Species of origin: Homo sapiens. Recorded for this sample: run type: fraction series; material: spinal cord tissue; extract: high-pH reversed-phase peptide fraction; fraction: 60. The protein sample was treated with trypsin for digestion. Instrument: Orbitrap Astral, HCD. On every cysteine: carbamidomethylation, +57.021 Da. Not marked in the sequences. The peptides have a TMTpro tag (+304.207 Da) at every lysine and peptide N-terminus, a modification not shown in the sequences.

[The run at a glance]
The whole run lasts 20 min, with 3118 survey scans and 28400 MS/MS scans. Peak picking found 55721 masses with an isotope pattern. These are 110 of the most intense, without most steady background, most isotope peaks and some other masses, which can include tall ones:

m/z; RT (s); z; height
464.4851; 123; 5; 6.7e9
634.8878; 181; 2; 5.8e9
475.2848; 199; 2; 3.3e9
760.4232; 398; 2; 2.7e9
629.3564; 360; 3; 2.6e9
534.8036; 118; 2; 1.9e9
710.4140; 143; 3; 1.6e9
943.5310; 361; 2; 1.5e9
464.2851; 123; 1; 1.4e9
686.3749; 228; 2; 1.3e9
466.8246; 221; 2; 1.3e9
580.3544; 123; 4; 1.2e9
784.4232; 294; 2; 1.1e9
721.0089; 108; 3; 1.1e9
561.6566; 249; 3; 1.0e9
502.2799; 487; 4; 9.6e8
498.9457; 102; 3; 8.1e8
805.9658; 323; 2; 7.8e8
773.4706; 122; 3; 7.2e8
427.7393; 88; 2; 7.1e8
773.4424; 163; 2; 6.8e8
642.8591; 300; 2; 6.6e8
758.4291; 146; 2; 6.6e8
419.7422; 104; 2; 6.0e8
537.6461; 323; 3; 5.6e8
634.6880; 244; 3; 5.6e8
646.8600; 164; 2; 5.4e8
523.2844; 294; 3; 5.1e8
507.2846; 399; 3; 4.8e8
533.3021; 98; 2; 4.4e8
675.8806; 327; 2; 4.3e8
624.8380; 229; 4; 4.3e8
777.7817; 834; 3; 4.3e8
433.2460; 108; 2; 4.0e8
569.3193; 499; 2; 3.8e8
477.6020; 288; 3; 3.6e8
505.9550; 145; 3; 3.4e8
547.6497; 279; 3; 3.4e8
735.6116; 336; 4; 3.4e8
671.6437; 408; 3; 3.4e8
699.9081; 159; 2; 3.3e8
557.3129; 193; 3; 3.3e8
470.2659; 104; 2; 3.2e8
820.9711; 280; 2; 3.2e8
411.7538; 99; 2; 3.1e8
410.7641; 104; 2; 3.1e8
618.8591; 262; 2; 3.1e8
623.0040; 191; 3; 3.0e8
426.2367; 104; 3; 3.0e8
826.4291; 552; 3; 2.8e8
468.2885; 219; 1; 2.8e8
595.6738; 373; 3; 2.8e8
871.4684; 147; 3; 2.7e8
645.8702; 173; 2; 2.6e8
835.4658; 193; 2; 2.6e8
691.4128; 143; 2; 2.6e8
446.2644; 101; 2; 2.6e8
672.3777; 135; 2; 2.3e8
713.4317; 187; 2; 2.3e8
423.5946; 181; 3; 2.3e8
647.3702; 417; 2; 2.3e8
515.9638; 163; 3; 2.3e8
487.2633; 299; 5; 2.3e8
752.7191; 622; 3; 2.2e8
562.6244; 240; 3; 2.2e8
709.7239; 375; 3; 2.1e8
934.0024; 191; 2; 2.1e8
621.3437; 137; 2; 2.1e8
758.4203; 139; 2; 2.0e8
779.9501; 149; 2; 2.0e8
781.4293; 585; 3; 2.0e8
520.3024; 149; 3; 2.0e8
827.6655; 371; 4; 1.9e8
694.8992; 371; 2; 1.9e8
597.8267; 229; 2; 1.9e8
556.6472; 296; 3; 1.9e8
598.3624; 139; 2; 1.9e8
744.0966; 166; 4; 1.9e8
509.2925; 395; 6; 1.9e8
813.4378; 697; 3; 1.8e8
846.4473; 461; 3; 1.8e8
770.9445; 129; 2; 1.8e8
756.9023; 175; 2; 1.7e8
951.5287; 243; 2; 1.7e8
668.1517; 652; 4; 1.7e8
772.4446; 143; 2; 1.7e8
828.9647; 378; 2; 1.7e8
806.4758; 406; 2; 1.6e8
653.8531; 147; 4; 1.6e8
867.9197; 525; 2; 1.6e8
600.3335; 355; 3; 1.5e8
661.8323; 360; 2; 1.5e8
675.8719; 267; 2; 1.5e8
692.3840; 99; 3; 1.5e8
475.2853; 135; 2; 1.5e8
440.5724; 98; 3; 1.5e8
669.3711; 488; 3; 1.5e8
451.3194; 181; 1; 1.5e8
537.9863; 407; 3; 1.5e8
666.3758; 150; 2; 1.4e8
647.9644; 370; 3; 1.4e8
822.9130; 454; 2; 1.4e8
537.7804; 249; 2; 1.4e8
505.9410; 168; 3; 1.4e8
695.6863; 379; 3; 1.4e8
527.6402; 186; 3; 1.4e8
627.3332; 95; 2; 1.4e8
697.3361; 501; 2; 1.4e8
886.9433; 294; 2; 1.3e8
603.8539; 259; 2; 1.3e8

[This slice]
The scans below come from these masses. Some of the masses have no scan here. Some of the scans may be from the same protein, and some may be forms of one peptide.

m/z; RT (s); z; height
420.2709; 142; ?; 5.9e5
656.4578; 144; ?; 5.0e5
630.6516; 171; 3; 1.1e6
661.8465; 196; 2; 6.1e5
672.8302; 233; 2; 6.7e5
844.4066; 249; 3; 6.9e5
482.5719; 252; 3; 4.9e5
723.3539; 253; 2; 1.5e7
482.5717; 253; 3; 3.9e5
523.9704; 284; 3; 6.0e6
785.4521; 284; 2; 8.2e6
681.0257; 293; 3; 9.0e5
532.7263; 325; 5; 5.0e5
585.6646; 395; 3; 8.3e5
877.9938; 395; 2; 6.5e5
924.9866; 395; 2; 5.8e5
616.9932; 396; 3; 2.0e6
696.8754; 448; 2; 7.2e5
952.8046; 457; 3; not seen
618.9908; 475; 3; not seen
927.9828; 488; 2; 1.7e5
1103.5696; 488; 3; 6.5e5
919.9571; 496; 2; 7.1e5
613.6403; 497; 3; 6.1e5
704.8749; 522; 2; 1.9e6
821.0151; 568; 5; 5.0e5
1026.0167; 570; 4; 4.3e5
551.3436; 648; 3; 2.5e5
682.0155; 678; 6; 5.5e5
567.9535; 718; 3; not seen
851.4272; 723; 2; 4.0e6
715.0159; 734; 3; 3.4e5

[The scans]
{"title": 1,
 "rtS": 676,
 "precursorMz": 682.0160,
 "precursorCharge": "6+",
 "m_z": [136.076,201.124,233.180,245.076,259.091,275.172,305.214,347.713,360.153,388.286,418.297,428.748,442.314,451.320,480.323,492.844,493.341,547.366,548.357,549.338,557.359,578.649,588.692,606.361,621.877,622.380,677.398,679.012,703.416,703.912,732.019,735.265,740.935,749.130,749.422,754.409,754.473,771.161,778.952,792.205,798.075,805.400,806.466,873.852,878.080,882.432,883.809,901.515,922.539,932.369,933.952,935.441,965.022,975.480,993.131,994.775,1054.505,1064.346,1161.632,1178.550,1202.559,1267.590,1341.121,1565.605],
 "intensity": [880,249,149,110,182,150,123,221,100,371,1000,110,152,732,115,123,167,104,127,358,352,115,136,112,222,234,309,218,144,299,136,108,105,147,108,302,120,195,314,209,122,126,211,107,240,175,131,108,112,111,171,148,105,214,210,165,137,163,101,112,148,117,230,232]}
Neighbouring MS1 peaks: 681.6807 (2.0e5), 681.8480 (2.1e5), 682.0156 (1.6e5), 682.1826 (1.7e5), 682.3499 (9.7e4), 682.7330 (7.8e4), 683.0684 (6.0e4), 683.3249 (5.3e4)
Possible identities:
#1 LMQQLQDLEECREELDTDEYEETKK isolated at M+2	0.90
Fragment ions: imm Y at 136.076; tag ion at 305.214; b1 at 418.297; y2++ at 442.314; y1 at 451.320; y3++ at 492.844; y3++ isotope at 493.341; y4-H2O++ at 548.357; b2 at 549.338; y4++ at 557.359; y5++ at 621.877; y5++ isotope at 622.380; b3 at 677.398; y6++ at 703.416; y6++ isotope at 703.912; b5-NH3 at 901.515; y18+++ at 975.480; b7 at 1161.632; b18-NH3++ at 1267.590

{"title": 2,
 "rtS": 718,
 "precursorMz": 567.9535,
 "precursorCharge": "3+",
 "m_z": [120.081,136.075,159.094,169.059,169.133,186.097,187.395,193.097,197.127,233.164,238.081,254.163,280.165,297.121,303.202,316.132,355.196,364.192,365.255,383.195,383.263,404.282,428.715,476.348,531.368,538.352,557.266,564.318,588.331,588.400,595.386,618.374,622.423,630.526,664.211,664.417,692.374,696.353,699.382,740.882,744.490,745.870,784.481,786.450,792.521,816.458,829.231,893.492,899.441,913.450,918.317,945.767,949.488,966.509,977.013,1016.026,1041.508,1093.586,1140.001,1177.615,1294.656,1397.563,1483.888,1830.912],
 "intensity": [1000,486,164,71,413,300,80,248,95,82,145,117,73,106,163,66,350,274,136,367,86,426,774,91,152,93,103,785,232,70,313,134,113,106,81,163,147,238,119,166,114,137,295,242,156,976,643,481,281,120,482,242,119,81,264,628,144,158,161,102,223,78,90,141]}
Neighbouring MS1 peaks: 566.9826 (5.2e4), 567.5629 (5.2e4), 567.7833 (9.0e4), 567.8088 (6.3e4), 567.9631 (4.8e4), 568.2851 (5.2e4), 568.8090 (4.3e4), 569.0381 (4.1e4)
Possible identities:
#1 VCYEGQPVGEFI	0.45
Fragment ions: imm F at 120.081; imm Y at 136.075; PVGE internal at 383.195; b1 at 404.282; b2 at 564.318; a3 at 699.382; b5 at 913.450; b6 at 1041.508; b9 at 1294.656

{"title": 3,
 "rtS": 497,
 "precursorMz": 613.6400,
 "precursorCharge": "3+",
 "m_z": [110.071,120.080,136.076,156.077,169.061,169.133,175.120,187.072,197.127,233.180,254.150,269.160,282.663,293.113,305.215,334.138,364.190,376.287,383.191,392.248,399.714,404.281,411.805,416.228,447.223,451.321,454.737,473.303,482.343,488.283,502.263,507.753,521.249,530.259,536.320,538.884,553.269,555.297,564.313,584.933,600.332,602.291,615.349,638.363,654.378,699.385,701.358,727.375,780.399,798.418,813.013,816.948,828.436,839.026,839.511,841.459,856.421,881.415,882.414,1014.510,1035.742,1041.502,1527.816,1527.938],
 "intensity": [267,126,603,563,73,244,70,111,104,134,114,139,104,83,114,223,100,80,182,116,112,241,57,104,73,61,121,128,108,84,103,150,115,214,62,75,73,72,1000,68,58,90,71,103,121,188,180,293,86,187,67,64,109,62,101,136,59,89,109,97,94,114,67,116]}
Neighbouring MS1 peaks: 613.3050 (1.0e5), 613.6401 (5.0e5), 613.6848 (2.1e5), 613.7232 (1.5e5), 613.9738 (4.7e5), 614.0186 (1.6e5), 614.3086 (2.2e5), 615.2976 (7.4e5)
Possible identities:
#1 VCYEGQPVGEFIH	0.99
Fragment ions: imm H at 110.071; imm F at 120.080; imm Y at 136.076; y1 at 156.077; EG-H2O internal at 169.061; PV-CO internal at 169.133; EG internal at 187.072; PV internal at 197.127; PVG internal at 254.150; y2 at 269.160; YE internal at 293.113; tag ion at 305.215; GEF internal at 334.138; a1 at 376.287; PVGE internal at 383.191; y7++ at 399.714; b1 at 404.281; y3 at 416.228; GEFI internal at 447.223; y8-H2O++ at 454.737; PVGEF internal at 530.259; a2 at 536.320; b2 at 564.313; y5 at 602.291; a3 at 699.385; y6 at 701.358; b3 at 727.375; y7-H2O at 780.399; y7 at 798.418; b4 at 856.421; b6 at 1041.502

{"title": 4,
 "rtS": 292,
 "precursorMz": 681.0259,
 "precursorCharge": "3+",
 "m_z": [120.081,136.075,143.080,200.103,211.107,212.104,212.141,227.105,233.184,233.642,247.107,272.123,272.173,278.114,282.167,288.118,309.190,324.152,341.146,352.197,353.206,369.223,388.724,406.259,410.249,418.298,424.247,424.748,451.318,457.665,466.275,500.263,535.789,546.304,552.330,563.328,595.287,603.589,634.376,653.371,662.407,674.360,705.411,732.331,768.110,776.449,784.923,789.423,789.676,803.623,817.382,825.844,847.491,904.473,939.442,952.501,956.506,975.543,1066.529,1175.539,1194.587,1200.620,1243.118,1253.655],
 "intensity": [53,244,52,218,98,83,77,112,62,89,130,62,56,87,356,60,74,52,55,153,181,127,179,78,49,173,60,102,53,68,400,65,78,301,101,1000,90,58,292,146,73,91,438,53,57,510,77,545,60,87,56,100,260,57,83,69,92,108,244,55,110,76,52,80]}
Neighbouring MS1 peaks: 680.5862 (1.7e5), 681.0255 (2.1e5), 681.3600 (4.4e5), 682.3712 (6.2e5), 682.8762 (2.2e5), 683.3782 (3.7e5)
Possible identities:
#1 ISEAAAQYNPEPPPPR	0.99
Fragment ions: imm Y at 136.075; AA internal at 143.080; AQ internal at 200.103; NP internal at 212.104; y4++ at 233.642; EAA internal at 272.123; y2 at 272.173; YN internal at 278.114; y5++ at 282.167; SEA internal at 288.118; PEP internal at 324.152; NPE internal at 341.146; y3-NH3 at 352.197; y3 at 369.223; b1 at 418.298; y4 at 466.275; y5-NH3 at 546.304; y5 at 563.328; b3 at 634.376; y6-H2O at 674.360; b4 at 705.411; b5 at 776.449; y7 at 789.423; b6 at 847.491; b7 at 975.543; y9 at 1066.529; y10 at 1194.587

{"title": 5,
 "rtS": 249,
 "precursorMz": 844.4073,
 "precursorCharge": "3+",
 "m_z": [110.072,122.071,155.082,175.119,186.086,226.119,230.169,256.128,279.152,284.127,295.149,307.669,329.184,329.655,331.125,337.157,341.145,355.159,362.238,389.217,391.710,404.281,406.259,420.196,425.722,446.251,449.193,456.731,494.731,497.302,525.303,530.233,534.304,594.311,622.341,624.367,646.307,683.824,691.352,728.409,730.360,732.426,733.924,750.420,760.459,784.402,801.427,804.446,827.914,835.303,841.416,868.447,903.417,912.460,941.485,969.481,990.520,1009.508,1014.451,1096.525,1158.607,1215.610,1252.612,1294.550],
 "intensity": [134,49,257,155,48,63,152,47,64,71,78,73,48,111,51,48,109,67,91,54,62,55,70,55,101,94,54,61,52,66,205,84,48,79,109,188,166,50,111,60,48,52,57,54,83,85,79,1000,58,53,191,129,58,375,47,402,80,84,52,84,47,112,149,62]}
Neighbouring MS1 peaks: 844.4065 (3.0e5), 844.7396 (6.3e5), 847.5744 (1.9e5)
Possible identities:
#1 GYVCGAGPGEGPAADPLHQAM[+15.9949]R	0.99
Fragment ions: imm H at 110.072; y1 at 175.119; GAG internal at 186.086; AGP internal at 226.119; PGE internal at 284.127; y5++ at 329.655; GPGE internal at 341.145; b1 at 362.238; a2 at 497.302; b2 at 525.303; y5-CH4SO at 594.311; b3 at 624.367; b4 at 784.402; y7-CH4SO at 804.446; b5 at 841.416; y7 at 868.447; b6 at 912.460; a7 at 941.485; b7 at 969.481; y9-CH4SO at 990.520; b20-H2O++ at 1096.525; y11-CH4SO at 1158.607; b10 at 1252.612

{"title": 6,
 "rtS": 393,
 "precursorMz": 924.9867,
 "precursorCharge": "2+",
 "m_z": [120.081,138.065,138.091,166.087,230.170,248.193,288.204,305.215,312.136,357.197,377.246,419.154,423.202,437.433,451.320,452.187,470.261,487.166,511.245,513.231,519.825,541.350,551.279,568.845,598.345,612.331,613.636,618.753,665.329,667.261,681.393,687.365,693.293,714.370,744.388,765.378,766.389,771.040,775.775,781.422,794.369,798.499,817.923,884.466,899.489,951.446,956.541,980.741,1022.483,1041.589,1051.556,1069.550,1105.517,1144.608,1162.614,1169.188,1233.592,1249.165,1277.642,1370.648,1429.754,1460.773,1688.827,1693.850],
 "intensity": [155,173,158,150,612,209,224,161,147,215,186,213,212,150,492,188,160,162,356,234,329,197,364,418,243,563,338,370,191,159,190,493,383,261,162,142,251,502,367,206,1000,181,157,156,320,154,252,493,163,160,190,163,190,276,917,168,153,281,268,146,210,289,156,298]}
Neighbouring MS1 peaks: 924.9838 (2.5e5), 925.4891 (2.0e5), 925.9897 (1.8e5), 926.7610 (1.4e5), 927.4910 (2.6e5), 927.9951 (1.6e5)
Possible identities:
#1 DMNEVETQFK	0.99
Fragment ions: imm F at 120.081; tag ion at 305.215; y1 at 451.320; y5-NH3++ at 470.261; b2 at 551.279; b3 at 665.329; b4 at 794.369; y5 at 956.541; b6 at 1022.483; b7-H2O at 1105.517; b8-H2O at 1233.592; y9 at 1429.754

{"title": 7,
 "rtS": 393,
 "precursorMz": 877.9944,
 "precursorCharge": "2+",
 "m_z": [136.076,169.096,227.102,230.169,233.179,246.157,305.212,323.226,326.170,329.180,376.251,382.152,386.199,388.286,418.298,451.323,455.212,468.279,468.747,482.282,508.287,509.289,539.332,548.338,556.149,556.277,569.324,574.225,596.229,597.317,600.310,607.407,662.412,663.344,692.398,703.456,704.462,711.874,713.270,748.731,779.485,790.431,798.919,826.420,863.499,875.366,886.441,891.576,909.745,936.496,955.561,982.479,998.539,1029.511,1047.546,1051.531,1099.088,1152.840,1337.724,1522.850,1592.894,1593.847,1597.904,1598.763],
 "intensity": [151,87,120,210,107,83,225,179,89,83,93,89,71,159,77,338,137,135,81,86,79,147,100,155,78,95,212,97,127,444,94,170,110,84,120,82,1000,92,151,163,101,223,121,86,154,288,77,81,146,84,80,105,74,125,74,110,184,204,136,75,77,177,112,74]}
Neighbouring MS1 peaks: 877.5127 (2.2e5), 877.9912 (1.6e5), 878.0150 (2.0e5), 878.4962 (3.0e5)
Possible identities:
#1 YEPLEDPGVK	0.99
Fragment ions: imm Y at 136.076; tag ion at 305.212; y1 at 451.323; PLED internal at 455.212; b1 at 468.279; a2 at 569.324; b2 at 597.317; y3 at 607.407; y4 at 704.462; b5 at 936.496; b6 at 1051.531

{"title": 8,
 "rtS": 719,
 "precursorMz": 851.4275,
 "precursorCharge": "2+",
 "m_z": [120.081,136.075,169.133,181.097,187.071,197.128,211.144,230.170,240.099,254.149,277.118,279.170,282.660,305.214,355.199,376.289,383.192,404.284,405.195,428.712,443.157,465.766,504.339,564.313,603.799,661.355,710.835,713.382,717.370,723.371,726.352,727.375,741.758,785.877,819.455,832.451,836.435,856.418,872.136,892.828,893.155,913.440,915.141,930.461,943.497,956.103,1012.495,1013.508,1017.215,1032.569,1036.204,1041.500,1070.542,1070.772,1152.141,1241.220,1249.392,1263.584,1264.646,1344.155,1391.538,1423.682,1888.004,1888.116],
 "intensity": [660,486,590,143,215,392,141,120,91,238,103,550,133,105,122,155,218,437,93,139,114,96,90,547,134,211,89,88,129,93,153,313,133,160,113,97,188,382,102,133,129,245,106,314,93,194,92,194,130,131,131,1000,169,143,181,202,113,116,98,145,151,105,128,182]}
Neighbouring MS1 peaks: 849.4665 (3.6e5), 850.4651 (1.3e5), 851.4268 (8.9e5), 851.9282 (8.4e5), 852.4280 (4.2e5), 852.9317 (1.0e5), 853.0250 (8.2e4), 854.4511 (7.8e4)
Relative to scan 3, the neutral mass is about 137.06 Da lighter. Recurring here: that scan's b1, b2, b3, b4 and b6. Moved by the same mass: that scan's y3 to 279.170 (y2 here), y7 to 661.355 (y6 here).
Possible identities:
#1 VCYEGQPVGEFI	0.99
Fragment ions: imm F at 120.081; imm Y at 136.075; PVG internal at 254.149; y2 at 279.170; tag ion at 305.214; a1 at 376.289; PVGE internal at 383.192; b1 at 404.284; b2 at 564.313; y6 at 661.355; b3 at 727.375; b4 at 856.418; b5 at 913.440; a6 at 1013.508; b6 at 1041.500; b10 at 1423.682

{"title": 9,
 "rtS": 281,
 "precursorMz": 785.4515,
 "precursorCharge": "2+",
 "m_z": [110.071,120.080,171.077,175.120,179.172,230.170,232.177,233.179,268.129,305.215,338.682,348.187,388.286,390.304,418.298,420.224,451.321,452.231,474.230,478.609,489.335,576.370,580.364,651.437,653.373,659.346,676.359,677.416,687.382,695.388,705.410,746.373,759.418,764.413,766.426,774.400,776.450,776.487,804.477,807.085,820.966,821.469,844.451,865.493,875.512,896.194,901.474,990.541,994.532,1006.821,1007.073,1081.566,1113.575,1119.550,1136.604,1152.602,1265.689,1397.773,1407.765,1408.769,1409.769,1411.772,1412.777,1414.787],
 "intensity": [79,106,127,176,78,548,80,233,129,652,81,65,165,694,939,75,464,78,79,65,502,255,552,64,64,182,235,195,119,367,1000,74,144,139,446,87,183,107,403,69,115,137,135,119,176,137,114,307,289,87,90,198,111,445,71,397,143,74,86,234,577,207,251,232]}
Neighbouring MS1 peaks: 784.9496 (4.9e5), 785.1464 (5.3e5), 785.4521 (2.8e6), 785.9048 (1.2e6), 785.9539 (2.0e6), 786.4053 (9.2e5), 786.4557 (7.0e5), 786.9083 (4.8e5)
Possible identities:
#1 IASEVADEK	0.99
Fragment ions: tag ion at 305.215; a1 at 390.304; b1 at 418.298; y1 at 451.321; b2 at 489.335; b3 at 576.370; y2 at 580.364; a4 at 677.416; y3 at 695.388; b4 at 705.410; y4 at 766.426; parent-H2O++ at 776.450; a5 at 776.487; b5 at 804.477; y5 at 865.493; b6 at 875.512; b7 at 990.541; y6 at 994.532; y7 at 1081.566; y8 at 1152.602

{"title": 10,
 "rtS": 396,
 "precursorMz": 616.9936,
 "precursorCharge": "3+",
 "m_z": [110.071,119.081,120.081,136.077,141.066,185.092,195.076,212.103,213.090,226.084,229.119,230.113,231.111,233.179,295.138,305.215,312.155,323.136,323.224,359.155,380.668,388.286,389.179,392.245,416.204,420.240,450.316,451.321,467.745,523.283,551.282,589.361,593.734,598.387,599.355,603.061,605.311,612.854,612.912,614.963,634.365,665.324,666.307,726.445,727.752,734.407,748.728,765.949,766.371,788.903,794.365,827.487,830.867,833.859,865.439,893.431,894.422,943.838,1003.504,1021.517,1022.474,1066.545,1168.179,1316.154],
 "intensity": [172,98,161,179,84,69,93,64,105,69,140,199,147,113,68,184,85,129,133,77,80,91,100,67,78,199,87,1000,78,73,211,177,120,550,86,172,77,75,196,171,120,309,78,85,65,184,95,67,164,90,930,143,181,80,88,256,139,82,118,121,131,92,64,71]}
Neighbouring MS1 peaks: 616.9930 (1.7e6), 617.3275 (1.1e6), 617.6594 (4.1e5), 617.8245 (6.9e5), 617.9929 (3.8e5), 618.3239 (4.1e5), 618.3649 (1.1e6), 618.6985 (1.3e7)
The same neutral mass as scan 6, in a different charge state and at about the same time. Recurring here: that scan's b2, b3, b4, b6 and y1.
Possible identities:
#1 DMNEVETQFK	0.99
Fragment ions: imm F at 120.081; TQ-H2O internal at 212.103; EV internal at 229.119; TQ internal at 230.113; tag ion at 305.215; ETQ internal at 359.155; a1 at 392.245; b1 at 420.240; y1 at 451.321; a2 at 523.283; b2 at 551.282; y2 at 598.387; b3 at 665.324; y3 at 726.445; a4 at 766.371; b4 at 794.365; y4 at 827.487; a5 at 865.439; b5 at 893.431; b6 at 1022.474

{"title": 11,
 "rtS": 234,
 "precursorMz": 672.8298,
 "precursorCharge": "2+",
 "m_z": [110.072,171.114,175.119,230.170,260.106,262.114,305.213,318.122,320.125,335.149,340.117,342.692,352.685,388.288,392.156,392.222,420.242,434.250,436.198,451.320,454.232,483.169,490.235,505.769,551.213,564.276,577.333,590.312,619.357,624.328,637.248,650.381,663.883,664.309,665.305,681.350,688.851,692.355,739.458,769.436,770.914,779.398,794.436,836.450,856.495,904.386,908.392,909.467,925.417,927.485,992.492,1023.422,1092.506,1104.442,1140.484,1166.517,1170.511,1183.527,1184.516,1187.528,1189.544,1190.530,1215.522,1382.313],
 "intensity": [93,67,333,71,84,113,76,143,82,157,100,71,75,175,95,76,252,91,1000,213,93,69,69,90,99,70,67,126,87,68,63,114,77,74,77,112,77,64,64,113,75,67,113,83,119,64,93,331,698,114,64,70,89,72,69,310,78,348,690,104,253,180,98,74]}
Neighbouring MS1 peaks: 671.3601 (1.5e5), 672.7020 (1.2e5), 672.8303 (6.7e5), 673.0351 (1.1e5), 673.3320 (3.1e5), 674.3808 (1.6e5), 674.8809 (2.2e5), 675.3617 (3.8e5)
Possible identities:
#1 DGFGIDTCR	0.99
Fragment ions: y1 at 175.119; tag ion at 305.213; y2-NH3 at 318.122; y2 at 335.149; b1 at 420.242; y3 at 436.198; y4 at 551.213; b3 at 624.328; y5 at 664.309; b4 at 681.350; b5 at 794.436; y8-NH3 at 908.392; b6 at 909.467; y8 at 925.417; b7-H2O at 992.492

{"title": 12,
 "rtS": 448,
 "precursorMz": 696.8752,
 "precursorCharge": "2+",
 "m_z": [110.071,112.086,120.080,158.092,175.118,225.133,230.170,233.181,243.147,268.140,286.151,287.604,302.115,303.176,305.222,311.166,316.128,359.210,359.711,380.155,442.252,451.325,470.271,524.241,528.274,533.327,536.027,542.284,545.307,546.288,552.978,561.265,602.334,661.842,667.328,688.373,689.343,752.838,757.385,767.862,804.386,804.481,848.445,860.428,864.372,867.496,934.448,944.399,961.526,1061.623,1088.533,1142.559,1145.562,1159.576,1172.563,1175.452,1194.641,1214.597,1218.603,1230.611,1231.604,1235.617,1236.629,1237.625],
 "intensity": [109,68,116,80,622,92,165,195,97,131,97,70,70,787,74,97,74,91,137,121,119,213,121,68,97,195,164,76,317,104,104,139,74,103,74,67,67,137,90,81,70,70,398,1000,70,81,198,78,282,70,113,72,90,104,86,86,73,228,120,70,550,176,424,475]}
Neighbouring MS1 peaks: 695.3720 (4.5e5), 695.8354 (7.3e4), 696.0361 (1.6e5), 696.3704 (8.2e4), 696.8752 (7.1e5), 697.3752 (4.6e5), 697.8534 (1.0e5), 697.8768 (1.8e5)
Possible identities:
#1 LDWELEQR	0.98
Fragment ions: imm R-NH3 at 112.086; y1-NH3 at 158.092; y1 at 175.118; y2-NH3 at 286.151; y2 at 303.176; y4-NH3 at 528.274; b2 at 533.327; y4 at 545.307; parent-NH3++ at 688.373; b4 at 848.445; y6 at 860.428; b5 at 961.526

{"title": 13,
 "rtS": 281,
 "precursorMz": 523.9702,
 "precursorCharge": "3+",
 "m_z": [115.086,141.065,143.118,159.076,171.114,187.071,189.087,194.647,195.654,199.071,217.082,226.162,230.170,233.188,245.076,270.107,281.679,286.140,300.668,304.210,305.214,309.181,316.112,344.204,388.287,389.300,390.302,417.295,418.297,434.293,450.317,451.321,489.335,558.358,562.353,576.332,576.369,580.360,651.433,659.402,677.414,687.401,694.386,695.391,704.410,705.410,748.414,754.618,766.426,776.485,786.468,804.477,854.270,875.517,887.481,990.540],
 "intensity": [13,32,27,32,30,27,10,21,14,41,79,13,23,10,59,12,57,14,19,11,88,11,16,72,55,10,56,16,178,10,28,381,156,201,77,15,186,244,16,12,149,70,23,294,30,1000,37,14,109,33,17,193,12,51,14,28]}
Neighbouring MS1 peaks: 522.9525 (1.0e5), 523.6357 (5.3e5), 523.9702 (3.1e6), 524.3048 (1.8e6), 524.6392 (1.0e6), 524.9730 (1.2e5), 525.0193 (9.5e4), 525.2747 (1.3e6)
Same neutral mass as scan 9, at another charge and at about the same time. The peaks in common include that scan's b4, b5, b6, b7, y1, y2, y3 and y4.
Possible identities:
#1 IASEVADEK	0.99
Fragment ions: AS-H2O internal at 141.065; VA-CO internal at 143.118; AS internal at 159.076; VA internal at 171.114; AD internal at 187.071; SE-CO internal at 189.087; SE-H2O internal at 199.071; SE internal at 217.082; y1++ at 226.162; DE internal at 245.076; y2-H2O++ at 281.679; VAD internal at 286.140; tag ion at 305.214; ADE internal at 316.112; a1 at 390.302; b1 at 418.297; y1-NH3 at 434.293; y1 at 451.321; b2 at 489.335; b3-H2O at 558.358; y2-H2O at 562.353; b3 at 576.369; y2 at 580.360; a4 at 677.414; b4-H2O at 687.401; y3 at 695.391; b4 at 705.410; y4-H2O at 748.414; y4 at 766.426; a5 at 776.485; b5-H2O at 786.468; b5 at 804.477; b6 at 875.517; b7 at 990.540

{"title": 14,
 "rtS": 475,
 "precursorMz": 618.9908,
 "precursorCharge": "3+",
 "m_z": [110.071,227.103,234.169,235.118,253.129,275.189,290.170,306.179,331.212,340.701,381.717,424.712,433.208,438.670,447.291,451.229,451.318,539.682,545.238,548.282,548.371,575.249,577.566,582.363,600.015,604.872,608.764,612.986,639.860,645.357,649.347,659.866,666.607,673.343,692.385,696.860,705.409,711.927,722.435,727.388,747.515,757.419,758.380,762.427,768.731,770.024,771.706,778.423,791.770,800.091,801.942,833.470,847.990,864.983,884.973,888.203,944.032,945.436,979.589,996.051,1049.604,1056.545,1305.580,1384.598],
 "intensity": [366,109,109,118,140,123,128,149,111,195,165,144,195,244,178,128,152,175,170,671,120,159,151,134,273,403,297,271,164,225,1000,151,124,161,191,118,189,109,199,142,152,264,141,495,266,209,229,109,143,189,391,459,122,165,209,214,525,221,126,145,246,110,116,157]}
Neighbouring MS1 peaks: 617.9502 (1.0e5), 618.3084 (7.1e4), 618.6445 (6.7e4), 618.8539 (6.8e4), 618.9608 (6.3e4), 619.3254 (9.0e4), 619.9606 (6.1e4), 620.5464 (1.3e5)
Possible identities:
#1 AASDIAMTELPPTHP	0.99
Fragment ions: imm H at 110.071; y2-H2O at 235.118; y2 at 253.129; b2 at 447.291; y4 at 451.229; y5 at 548.282; parent-H2O+++ at 612.986; b4 at 649.347; b5 at 762.427; b6 at 833.470

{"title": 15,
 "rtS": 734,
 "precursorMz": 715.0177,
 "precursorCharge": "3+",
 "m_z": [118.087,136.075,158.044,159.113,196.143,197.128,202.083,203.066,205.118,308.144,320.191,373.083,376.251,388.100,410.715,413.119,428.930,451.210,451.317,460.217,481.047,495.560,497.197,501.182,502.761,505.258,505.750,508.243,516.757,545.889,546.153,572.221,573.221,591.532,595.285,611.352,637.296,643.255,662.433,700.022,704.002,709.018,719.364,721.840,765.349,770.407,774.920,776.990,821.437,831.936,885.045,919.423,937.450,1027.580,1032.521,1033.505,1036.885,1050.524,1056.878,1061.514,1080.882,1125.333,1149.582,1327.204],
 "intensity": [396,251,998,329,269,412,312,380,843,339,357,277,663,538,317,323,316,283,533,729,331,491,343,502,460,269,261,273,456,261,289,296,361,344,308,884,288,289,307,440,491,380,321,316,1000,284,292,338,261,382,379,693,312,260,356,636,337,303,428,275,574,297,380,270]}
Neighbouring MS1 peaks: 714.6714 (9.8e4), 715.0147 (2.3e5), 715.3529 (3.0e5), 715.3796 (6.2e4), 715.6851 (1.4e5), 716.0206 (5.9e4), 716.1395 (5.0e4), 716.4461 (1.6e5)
Possible identities:
#1 ACNDATLVQITSNMDSV	0.80
Fragment ions: y1 at 118.087; y2 at 205.118; b1 at 376.251; parent-H2O+++ at 709.018; b4 at 765.349; b6-H2O at 919.423; b6 at 937.450; b7-H2O at 1032.521; b7-NH3 at 1033.505; b7 at 1050.524; b8 at 1149.582

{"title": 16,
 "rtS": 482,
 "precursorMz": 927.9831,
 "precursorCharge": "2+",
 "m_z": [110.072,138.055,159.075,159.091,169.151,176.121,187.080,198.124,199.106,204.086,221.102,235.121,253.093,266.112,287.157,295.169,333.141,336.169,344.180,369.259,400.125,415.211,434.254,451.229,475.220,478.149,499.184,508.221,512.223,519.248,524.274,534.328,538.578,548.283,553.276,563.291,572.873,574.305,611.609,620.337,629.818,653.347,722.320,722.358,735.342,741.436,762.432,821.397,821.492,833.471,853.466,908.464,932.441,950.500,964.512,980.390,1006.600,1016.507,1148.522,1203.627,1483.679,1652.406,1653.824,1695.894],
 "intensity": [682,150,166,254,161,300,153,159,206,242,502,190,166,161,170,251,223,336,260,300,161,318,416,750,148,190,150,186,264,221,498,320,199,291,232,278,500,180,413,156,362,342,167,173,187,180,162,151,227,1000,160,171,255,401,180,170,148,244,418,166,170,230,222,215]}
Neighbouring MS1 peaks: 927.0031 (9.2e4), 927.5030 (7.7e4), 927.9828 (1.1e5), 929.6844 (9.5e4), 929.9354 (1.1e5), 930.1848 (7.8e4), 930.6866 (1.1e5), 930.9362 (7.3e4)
Same neutral mass as scan 14, at another charge and at about the same time. Recurring here: that scan's b5, b6, y4 and y5.
Possible identities:
#1 AASDIAMTELPPTHP	0.75
Fragment ions: imm H at 110.072; y2-H2O at 235.121; y3-H2O at 336.169; TEL internal at 344.180; y4 at 451.229; MTEL internal at 475.220; y5 at 548.283; b5 at 762.432; b6 at 833.471; b7 at 964.512

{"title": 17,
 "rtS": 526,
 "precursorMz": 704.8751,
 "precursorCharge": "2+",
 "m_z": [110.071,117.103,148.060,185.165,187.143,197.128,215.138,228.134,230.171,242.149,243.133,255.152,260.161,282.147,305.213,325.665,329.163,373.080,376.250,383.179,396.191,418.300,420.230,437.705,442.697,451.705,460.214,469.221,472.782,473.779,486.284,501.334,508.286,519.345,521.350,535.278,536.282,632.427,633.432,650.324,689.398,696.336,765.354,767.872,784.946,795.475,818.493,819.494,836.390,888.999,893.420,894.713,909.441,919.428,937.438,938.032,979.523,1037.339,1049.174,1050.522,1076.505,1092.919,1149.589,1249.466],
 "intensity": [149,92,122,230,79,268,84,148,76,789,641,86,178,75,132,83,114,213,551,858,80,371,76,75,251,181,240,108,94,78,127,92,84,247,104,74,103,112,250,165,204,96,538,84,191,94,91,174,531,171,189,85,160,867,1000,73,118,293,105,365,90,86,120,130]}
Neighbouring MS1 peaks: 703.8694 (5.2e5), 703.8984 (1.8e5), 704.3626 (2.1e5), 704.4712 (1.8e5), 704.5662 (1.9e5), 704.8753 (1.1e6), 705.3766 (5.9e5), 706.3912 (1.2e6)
Possible identities:
#1 ACNDATLVQI	0.99
Fragment ions: y2-H2O at 242.149; y2-NH3 at 243.133; y2 at 260.161; tag ion at 305.213; b1 at 376.250; a2 at 508.286; b2 at 536.282; b3 at 650.324; b4 at 765.354; b5 at 836.390; a6 at 909.441; b6-H2O at 919.428; b6 at 937.438; b7 at 1050.522; b8 at 1149.589

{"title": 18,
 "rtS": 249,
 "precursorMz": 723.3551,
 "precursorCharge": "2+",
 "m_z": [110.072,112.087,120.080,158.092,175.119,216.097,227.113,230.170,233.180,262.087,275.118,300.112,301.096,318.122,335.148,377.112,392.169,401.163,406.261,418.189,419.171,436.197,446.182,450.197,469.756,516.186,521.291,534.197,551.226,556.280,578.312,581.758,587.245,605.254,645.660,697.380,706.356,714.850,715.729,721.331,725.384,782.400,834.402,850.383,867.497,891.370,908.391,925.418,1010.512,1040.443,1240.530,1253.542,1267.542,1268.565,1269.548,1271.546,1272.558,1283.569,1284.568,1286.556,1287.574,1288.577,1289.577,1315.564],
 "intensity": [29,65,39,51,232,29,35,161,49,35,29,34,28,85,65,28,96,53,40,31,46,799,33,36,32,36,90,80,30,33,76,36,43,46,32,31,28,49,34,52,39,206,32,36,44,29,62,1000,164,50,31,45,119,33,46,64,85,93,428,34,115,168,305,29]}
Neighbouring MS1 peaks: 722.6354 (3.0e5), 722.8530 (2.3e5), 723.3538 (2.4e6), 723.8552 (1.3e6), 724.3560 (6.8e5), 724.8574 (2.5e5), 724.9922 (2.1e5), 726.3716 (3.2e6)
Relative to scan 11, the neutral mass is about 101.05 Da heavier. Recurring here: that scan's y1, y2, y3, y4 and y8. Shifted by that mass: that scan's b1 to 521.291 (b2 here), b3 to 725.384 (b4 here), b4 to 782.400 (b5 here), b6 to 1010.512 (b7 here).
Possible identities:
#1 TDGFGIDTCR	0.99
Fragment ions: imm R-NH3 at 112.087; imm F at 120.080; y1-NH3 at 158.092; y1 at 175.119; TC internal at 262.087; y2-NH3 at 318.122; y2 at 335.148; DTC internal at 377.112; b1 at 406.261; y3-H2O at 418.189; y3-NH3 at 419.171; y3 at 436.197; b2 at 521.291; y4-NH3 at 534.197; y4 at 551.226; b3 at 578.312; a4 at 697.380; parent-NH3++ at 714.850; y6 at 721.331; b4 at 725.384; b5 at 782.400; y7-H2O at 850.383; y8-NH3 at 908.391; y8 at 925.418; b7 at 1010.512; y9 at 1040.443

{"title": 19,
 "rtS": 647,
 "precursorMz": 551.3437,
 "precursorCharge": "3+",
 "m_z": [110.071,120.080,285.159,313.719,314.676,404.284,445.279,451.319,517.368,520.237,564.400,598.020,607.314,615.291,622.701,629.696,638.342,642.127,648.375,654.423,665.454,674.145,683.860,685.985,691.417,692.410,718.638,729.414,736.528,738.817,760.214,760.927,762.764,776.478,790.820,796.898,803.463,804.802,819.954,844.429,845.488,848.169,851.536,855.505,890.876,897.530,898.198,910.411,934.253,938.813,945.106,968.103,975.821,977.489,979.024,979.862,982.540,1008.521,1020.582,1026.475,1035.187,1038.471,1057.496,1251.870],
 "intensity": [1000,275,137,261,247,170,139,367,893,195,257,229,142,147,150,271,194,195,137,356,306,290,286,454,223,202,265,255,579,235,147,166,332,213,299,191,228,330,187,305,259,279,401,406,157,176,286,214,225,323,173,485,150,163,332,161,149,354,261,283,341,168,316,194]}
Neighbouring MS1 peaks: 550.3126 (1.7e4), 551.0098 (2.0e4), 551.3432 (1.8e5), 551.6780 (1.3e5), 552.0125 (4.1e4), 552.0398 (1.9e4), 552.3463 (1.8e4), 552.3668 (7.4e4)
Possible identities:
#1 VLHFWTLK	0.99
Fragment ions: imm H at 110.071; imm F at 120.080; b1 at 404.284; y1 at 451.319; b2 at 517.368; y2 at 564.400; b3 at 654.423; y3 at 665.454; y4 at 851.536

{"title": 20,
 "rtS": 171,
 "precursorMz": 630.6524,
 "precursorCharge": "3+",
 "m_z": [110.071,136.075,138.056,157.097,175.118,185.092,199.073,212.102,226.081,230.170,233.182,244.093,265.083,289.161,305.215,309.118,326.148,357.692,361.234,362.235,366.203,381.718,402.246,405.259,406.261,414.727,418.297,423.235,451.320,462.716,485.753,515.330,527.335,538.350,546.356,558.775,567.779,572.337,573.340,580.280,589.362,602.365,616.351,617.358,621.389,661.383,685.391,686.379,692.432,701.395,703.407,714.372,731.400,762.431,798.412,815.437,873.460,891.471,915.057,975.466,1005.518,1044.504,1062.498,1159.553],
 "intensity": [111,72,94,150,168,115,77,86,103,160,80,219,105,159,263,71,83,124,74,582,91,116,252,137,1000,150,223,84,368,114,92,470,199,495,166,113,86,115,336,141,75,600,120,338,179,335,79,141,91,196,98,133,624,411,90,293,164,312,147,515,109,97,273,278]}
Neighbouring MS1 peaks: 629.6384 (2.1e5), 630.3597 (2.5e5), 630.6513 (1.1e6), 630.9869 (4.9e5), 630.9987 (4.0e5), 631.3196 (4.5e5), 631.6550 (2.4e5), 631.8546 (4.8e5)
Possible identities:
#1 TPNNPSCNADLINR	0.99
Fragment ions: y1 at 175.118; y2 at 289.161; tag ion at 305.215; PNN internal at 326.148; y3 at 402.246; b1 at 406.261; y4 at 515.330; y10++ at 580.280; a3 at 589.362; b3 at 617.358; y6 at 701.395; a4 at 703.407; b4-NH3 at 714.372; b4 at 731.400; y7-NH3 at 798.412; y7 at 815.437; y8 at 975.466; y9 at 1062.498; y10 at 1159.553

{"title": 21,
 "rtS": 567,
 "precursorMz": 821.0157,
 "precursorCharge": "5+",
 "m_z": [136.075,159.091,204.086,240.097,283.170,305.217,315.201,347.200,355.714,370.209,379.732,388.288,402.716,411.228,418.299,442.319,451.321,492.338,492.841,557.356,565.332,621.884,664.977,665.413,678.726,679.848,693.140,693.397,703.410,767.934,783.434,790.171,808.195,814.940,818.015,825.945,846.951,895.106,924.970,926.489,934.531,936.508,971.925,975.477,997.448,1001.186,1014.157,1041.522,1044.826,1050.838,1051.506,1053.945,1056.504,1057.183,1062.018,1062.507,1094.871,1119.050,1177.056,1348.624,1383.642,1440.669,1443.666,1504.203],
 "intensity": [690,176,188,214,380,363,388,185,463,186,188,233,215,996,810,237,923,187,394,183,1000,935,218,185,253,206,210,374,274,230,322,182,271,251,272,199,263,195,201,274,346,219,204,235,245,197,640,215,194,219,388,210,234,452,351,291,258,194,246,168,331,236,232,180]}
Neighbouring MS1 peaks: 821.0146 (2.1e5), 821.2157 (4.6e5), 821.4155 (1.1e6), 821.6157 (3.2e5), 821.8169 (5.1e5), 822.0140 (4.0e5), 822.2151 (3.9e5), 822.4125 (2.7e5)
Possible identities:
#1 LM[+15.9949]QQLQDLEECREELDTDEYEETKK	0.99
Fragment ions: imm Y at 136.075; tag ion at 305.217; QQL internal at 370.209; b1 at 418.299; y2++ at 442.319; y1 at 451.321; y3++ at 492.841; y4++ at 557.356; b2 at 565.332; y5++ at 621.884; b3 at 693.397; y6++ at 703.410; y7++ at 767.934; y10-NH3++ at 924.970; b5 at 934.531; y18+++ at 975.477; y20+++ at 1056.504; b14++ at 1062.018; y13++ at 1119.050; b19++ at 1348.624

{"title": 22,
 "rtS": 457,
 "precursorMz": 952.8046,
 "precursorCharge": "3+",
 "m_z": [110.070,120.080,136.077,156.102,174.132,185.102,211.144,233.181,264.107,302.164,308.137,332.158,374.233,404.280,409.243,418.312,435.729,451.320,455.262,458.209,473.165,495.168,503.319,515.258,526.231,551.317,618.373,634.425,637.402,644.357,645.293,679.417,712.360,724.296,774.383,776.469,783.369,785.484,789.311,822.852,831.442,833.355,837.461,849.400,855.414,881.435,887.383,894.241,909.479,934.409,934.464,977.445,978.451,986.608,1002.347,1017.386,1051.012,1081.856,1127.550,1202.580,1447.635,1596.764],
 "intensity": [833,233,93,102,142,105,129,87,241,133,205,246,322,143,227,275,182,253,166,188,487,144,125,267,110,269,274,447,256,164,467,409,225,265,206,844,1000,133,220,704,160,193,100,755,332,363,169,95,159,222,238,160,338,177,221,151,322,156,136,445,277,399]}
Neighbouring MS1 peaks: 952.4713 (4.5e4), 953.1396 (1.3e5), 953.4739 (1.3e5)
Possible identities:
#1 GWGEDEPDEESHTPLPPPMK	0.90
Fragment ions: imm H at 110.070; TPLP internal at 409.243; y1 at 451.320; y3 at 679.417; y4 at 776.469; b5 at 849.400; b13++ at 887.383; b6 at 978.451; y6 at 986.608

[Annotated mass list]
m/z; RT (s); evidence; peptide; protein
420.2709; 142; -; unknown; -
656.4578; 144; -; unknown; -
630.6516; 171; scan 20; TPNNPSCNADLINR; CACNA2D1
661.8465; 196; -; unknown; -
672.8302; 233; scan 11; DGFGIDTCR; CAPNS1
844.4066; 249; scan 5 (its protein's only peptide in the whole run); GYVCGAGPGEGPAADPLHQAM[+15.9949]R; BCL2L2 (rests on one peptide)
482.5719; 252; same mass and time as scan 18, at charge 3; TDGFGIDTCR; CAPNS1
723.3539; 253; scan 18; TDGFGIDTCR; CAPNS1
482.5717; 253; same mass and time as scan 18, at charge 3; TDGFGIDTCR; CAPNS1
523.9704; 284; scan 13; IASEVADEK; GPD1
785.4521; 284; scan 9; IASEVADEK; GPD1
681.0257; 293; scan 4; ISEAAAQYNPEPPPPR; CAPNS1
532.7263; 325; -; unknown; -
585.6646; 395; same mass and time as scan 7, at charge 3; YEPLEDPGVK; TALDO1
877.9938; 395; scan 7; YEPLEDPGVK; TALDO1
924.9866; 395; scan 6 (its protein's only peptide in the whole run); DMNEVETQFK; ERAP1 (rests on one peptide)
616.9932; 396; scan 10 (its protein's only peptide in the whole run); DMNEVETQFK; ERAP1 (rests on one peptide)
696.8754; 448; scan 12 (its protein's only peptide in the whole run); LDWELEQR; THOC5 (rests on one peptide)
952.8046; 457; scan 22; GWGEDEPDEESHTPLPPPMK; KALRN
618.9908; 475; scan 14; AASDIAMTELPPTHP; YWHAE
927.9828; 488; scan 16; AASDIAMTELPPTHP (uncertain); YWHAE, if the peptide is right
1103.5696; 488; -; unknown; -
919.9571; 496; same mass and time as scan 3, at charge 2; VCYEGQPVGEFIH; GPD1
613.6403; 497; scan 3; VCYEGQPVGEFIH; GPD1
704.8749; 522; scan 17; ACNDATLVQI; GNB4
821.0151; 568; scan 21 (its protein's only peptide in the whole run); LM[+15.9949]QQLQDLEECREELDTDEYEETKK; LZIC (rests on one peptide)
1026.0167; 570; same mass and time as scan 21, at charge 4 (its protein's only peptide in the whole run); LM[+15.9949]QQLQDLEECREELDTDEYEETKK; LZIC (rests on one peptide)
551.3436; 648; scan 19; VLHFWTLK; KALRN
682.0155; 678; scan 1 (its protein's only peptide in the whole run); LMQQLQDLEECREELDTDEYEETKK isolated at M+2; LZIC (rests on one peptide)
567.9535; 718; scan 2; VCYEGQPVGEFI (only a guess); GPD1, if the peptide is right
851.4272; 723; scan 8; VCYEGQPVGEFI; GPD1
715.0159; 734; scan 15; ACNDATLVQITSNMDSV (uncertain); GNB4, if the peptide is right

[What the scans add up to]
- Scans 3, 8, 9 and 13: 3 peptides of Glycerol-3-phosphate dehydrogenase [NAD(+)], cytoplasmic (GPD1, P21695). These scans cover residues 152-160 and 328-340 of its 349 residues. Scan 2 may belong here too.
- Scans 4, 11 and 18: 3 peptides of Calpain small subunit 1 (CAPNS1, P04632). These scans cover residues 69-84 and 136-145 of its 268 residues.
- Scans 19 and 22: 2 peptides of Kalirin (KALRN, O60229). These scans cover residues 1115-1122 and 1825-1844 of its 2986 residues.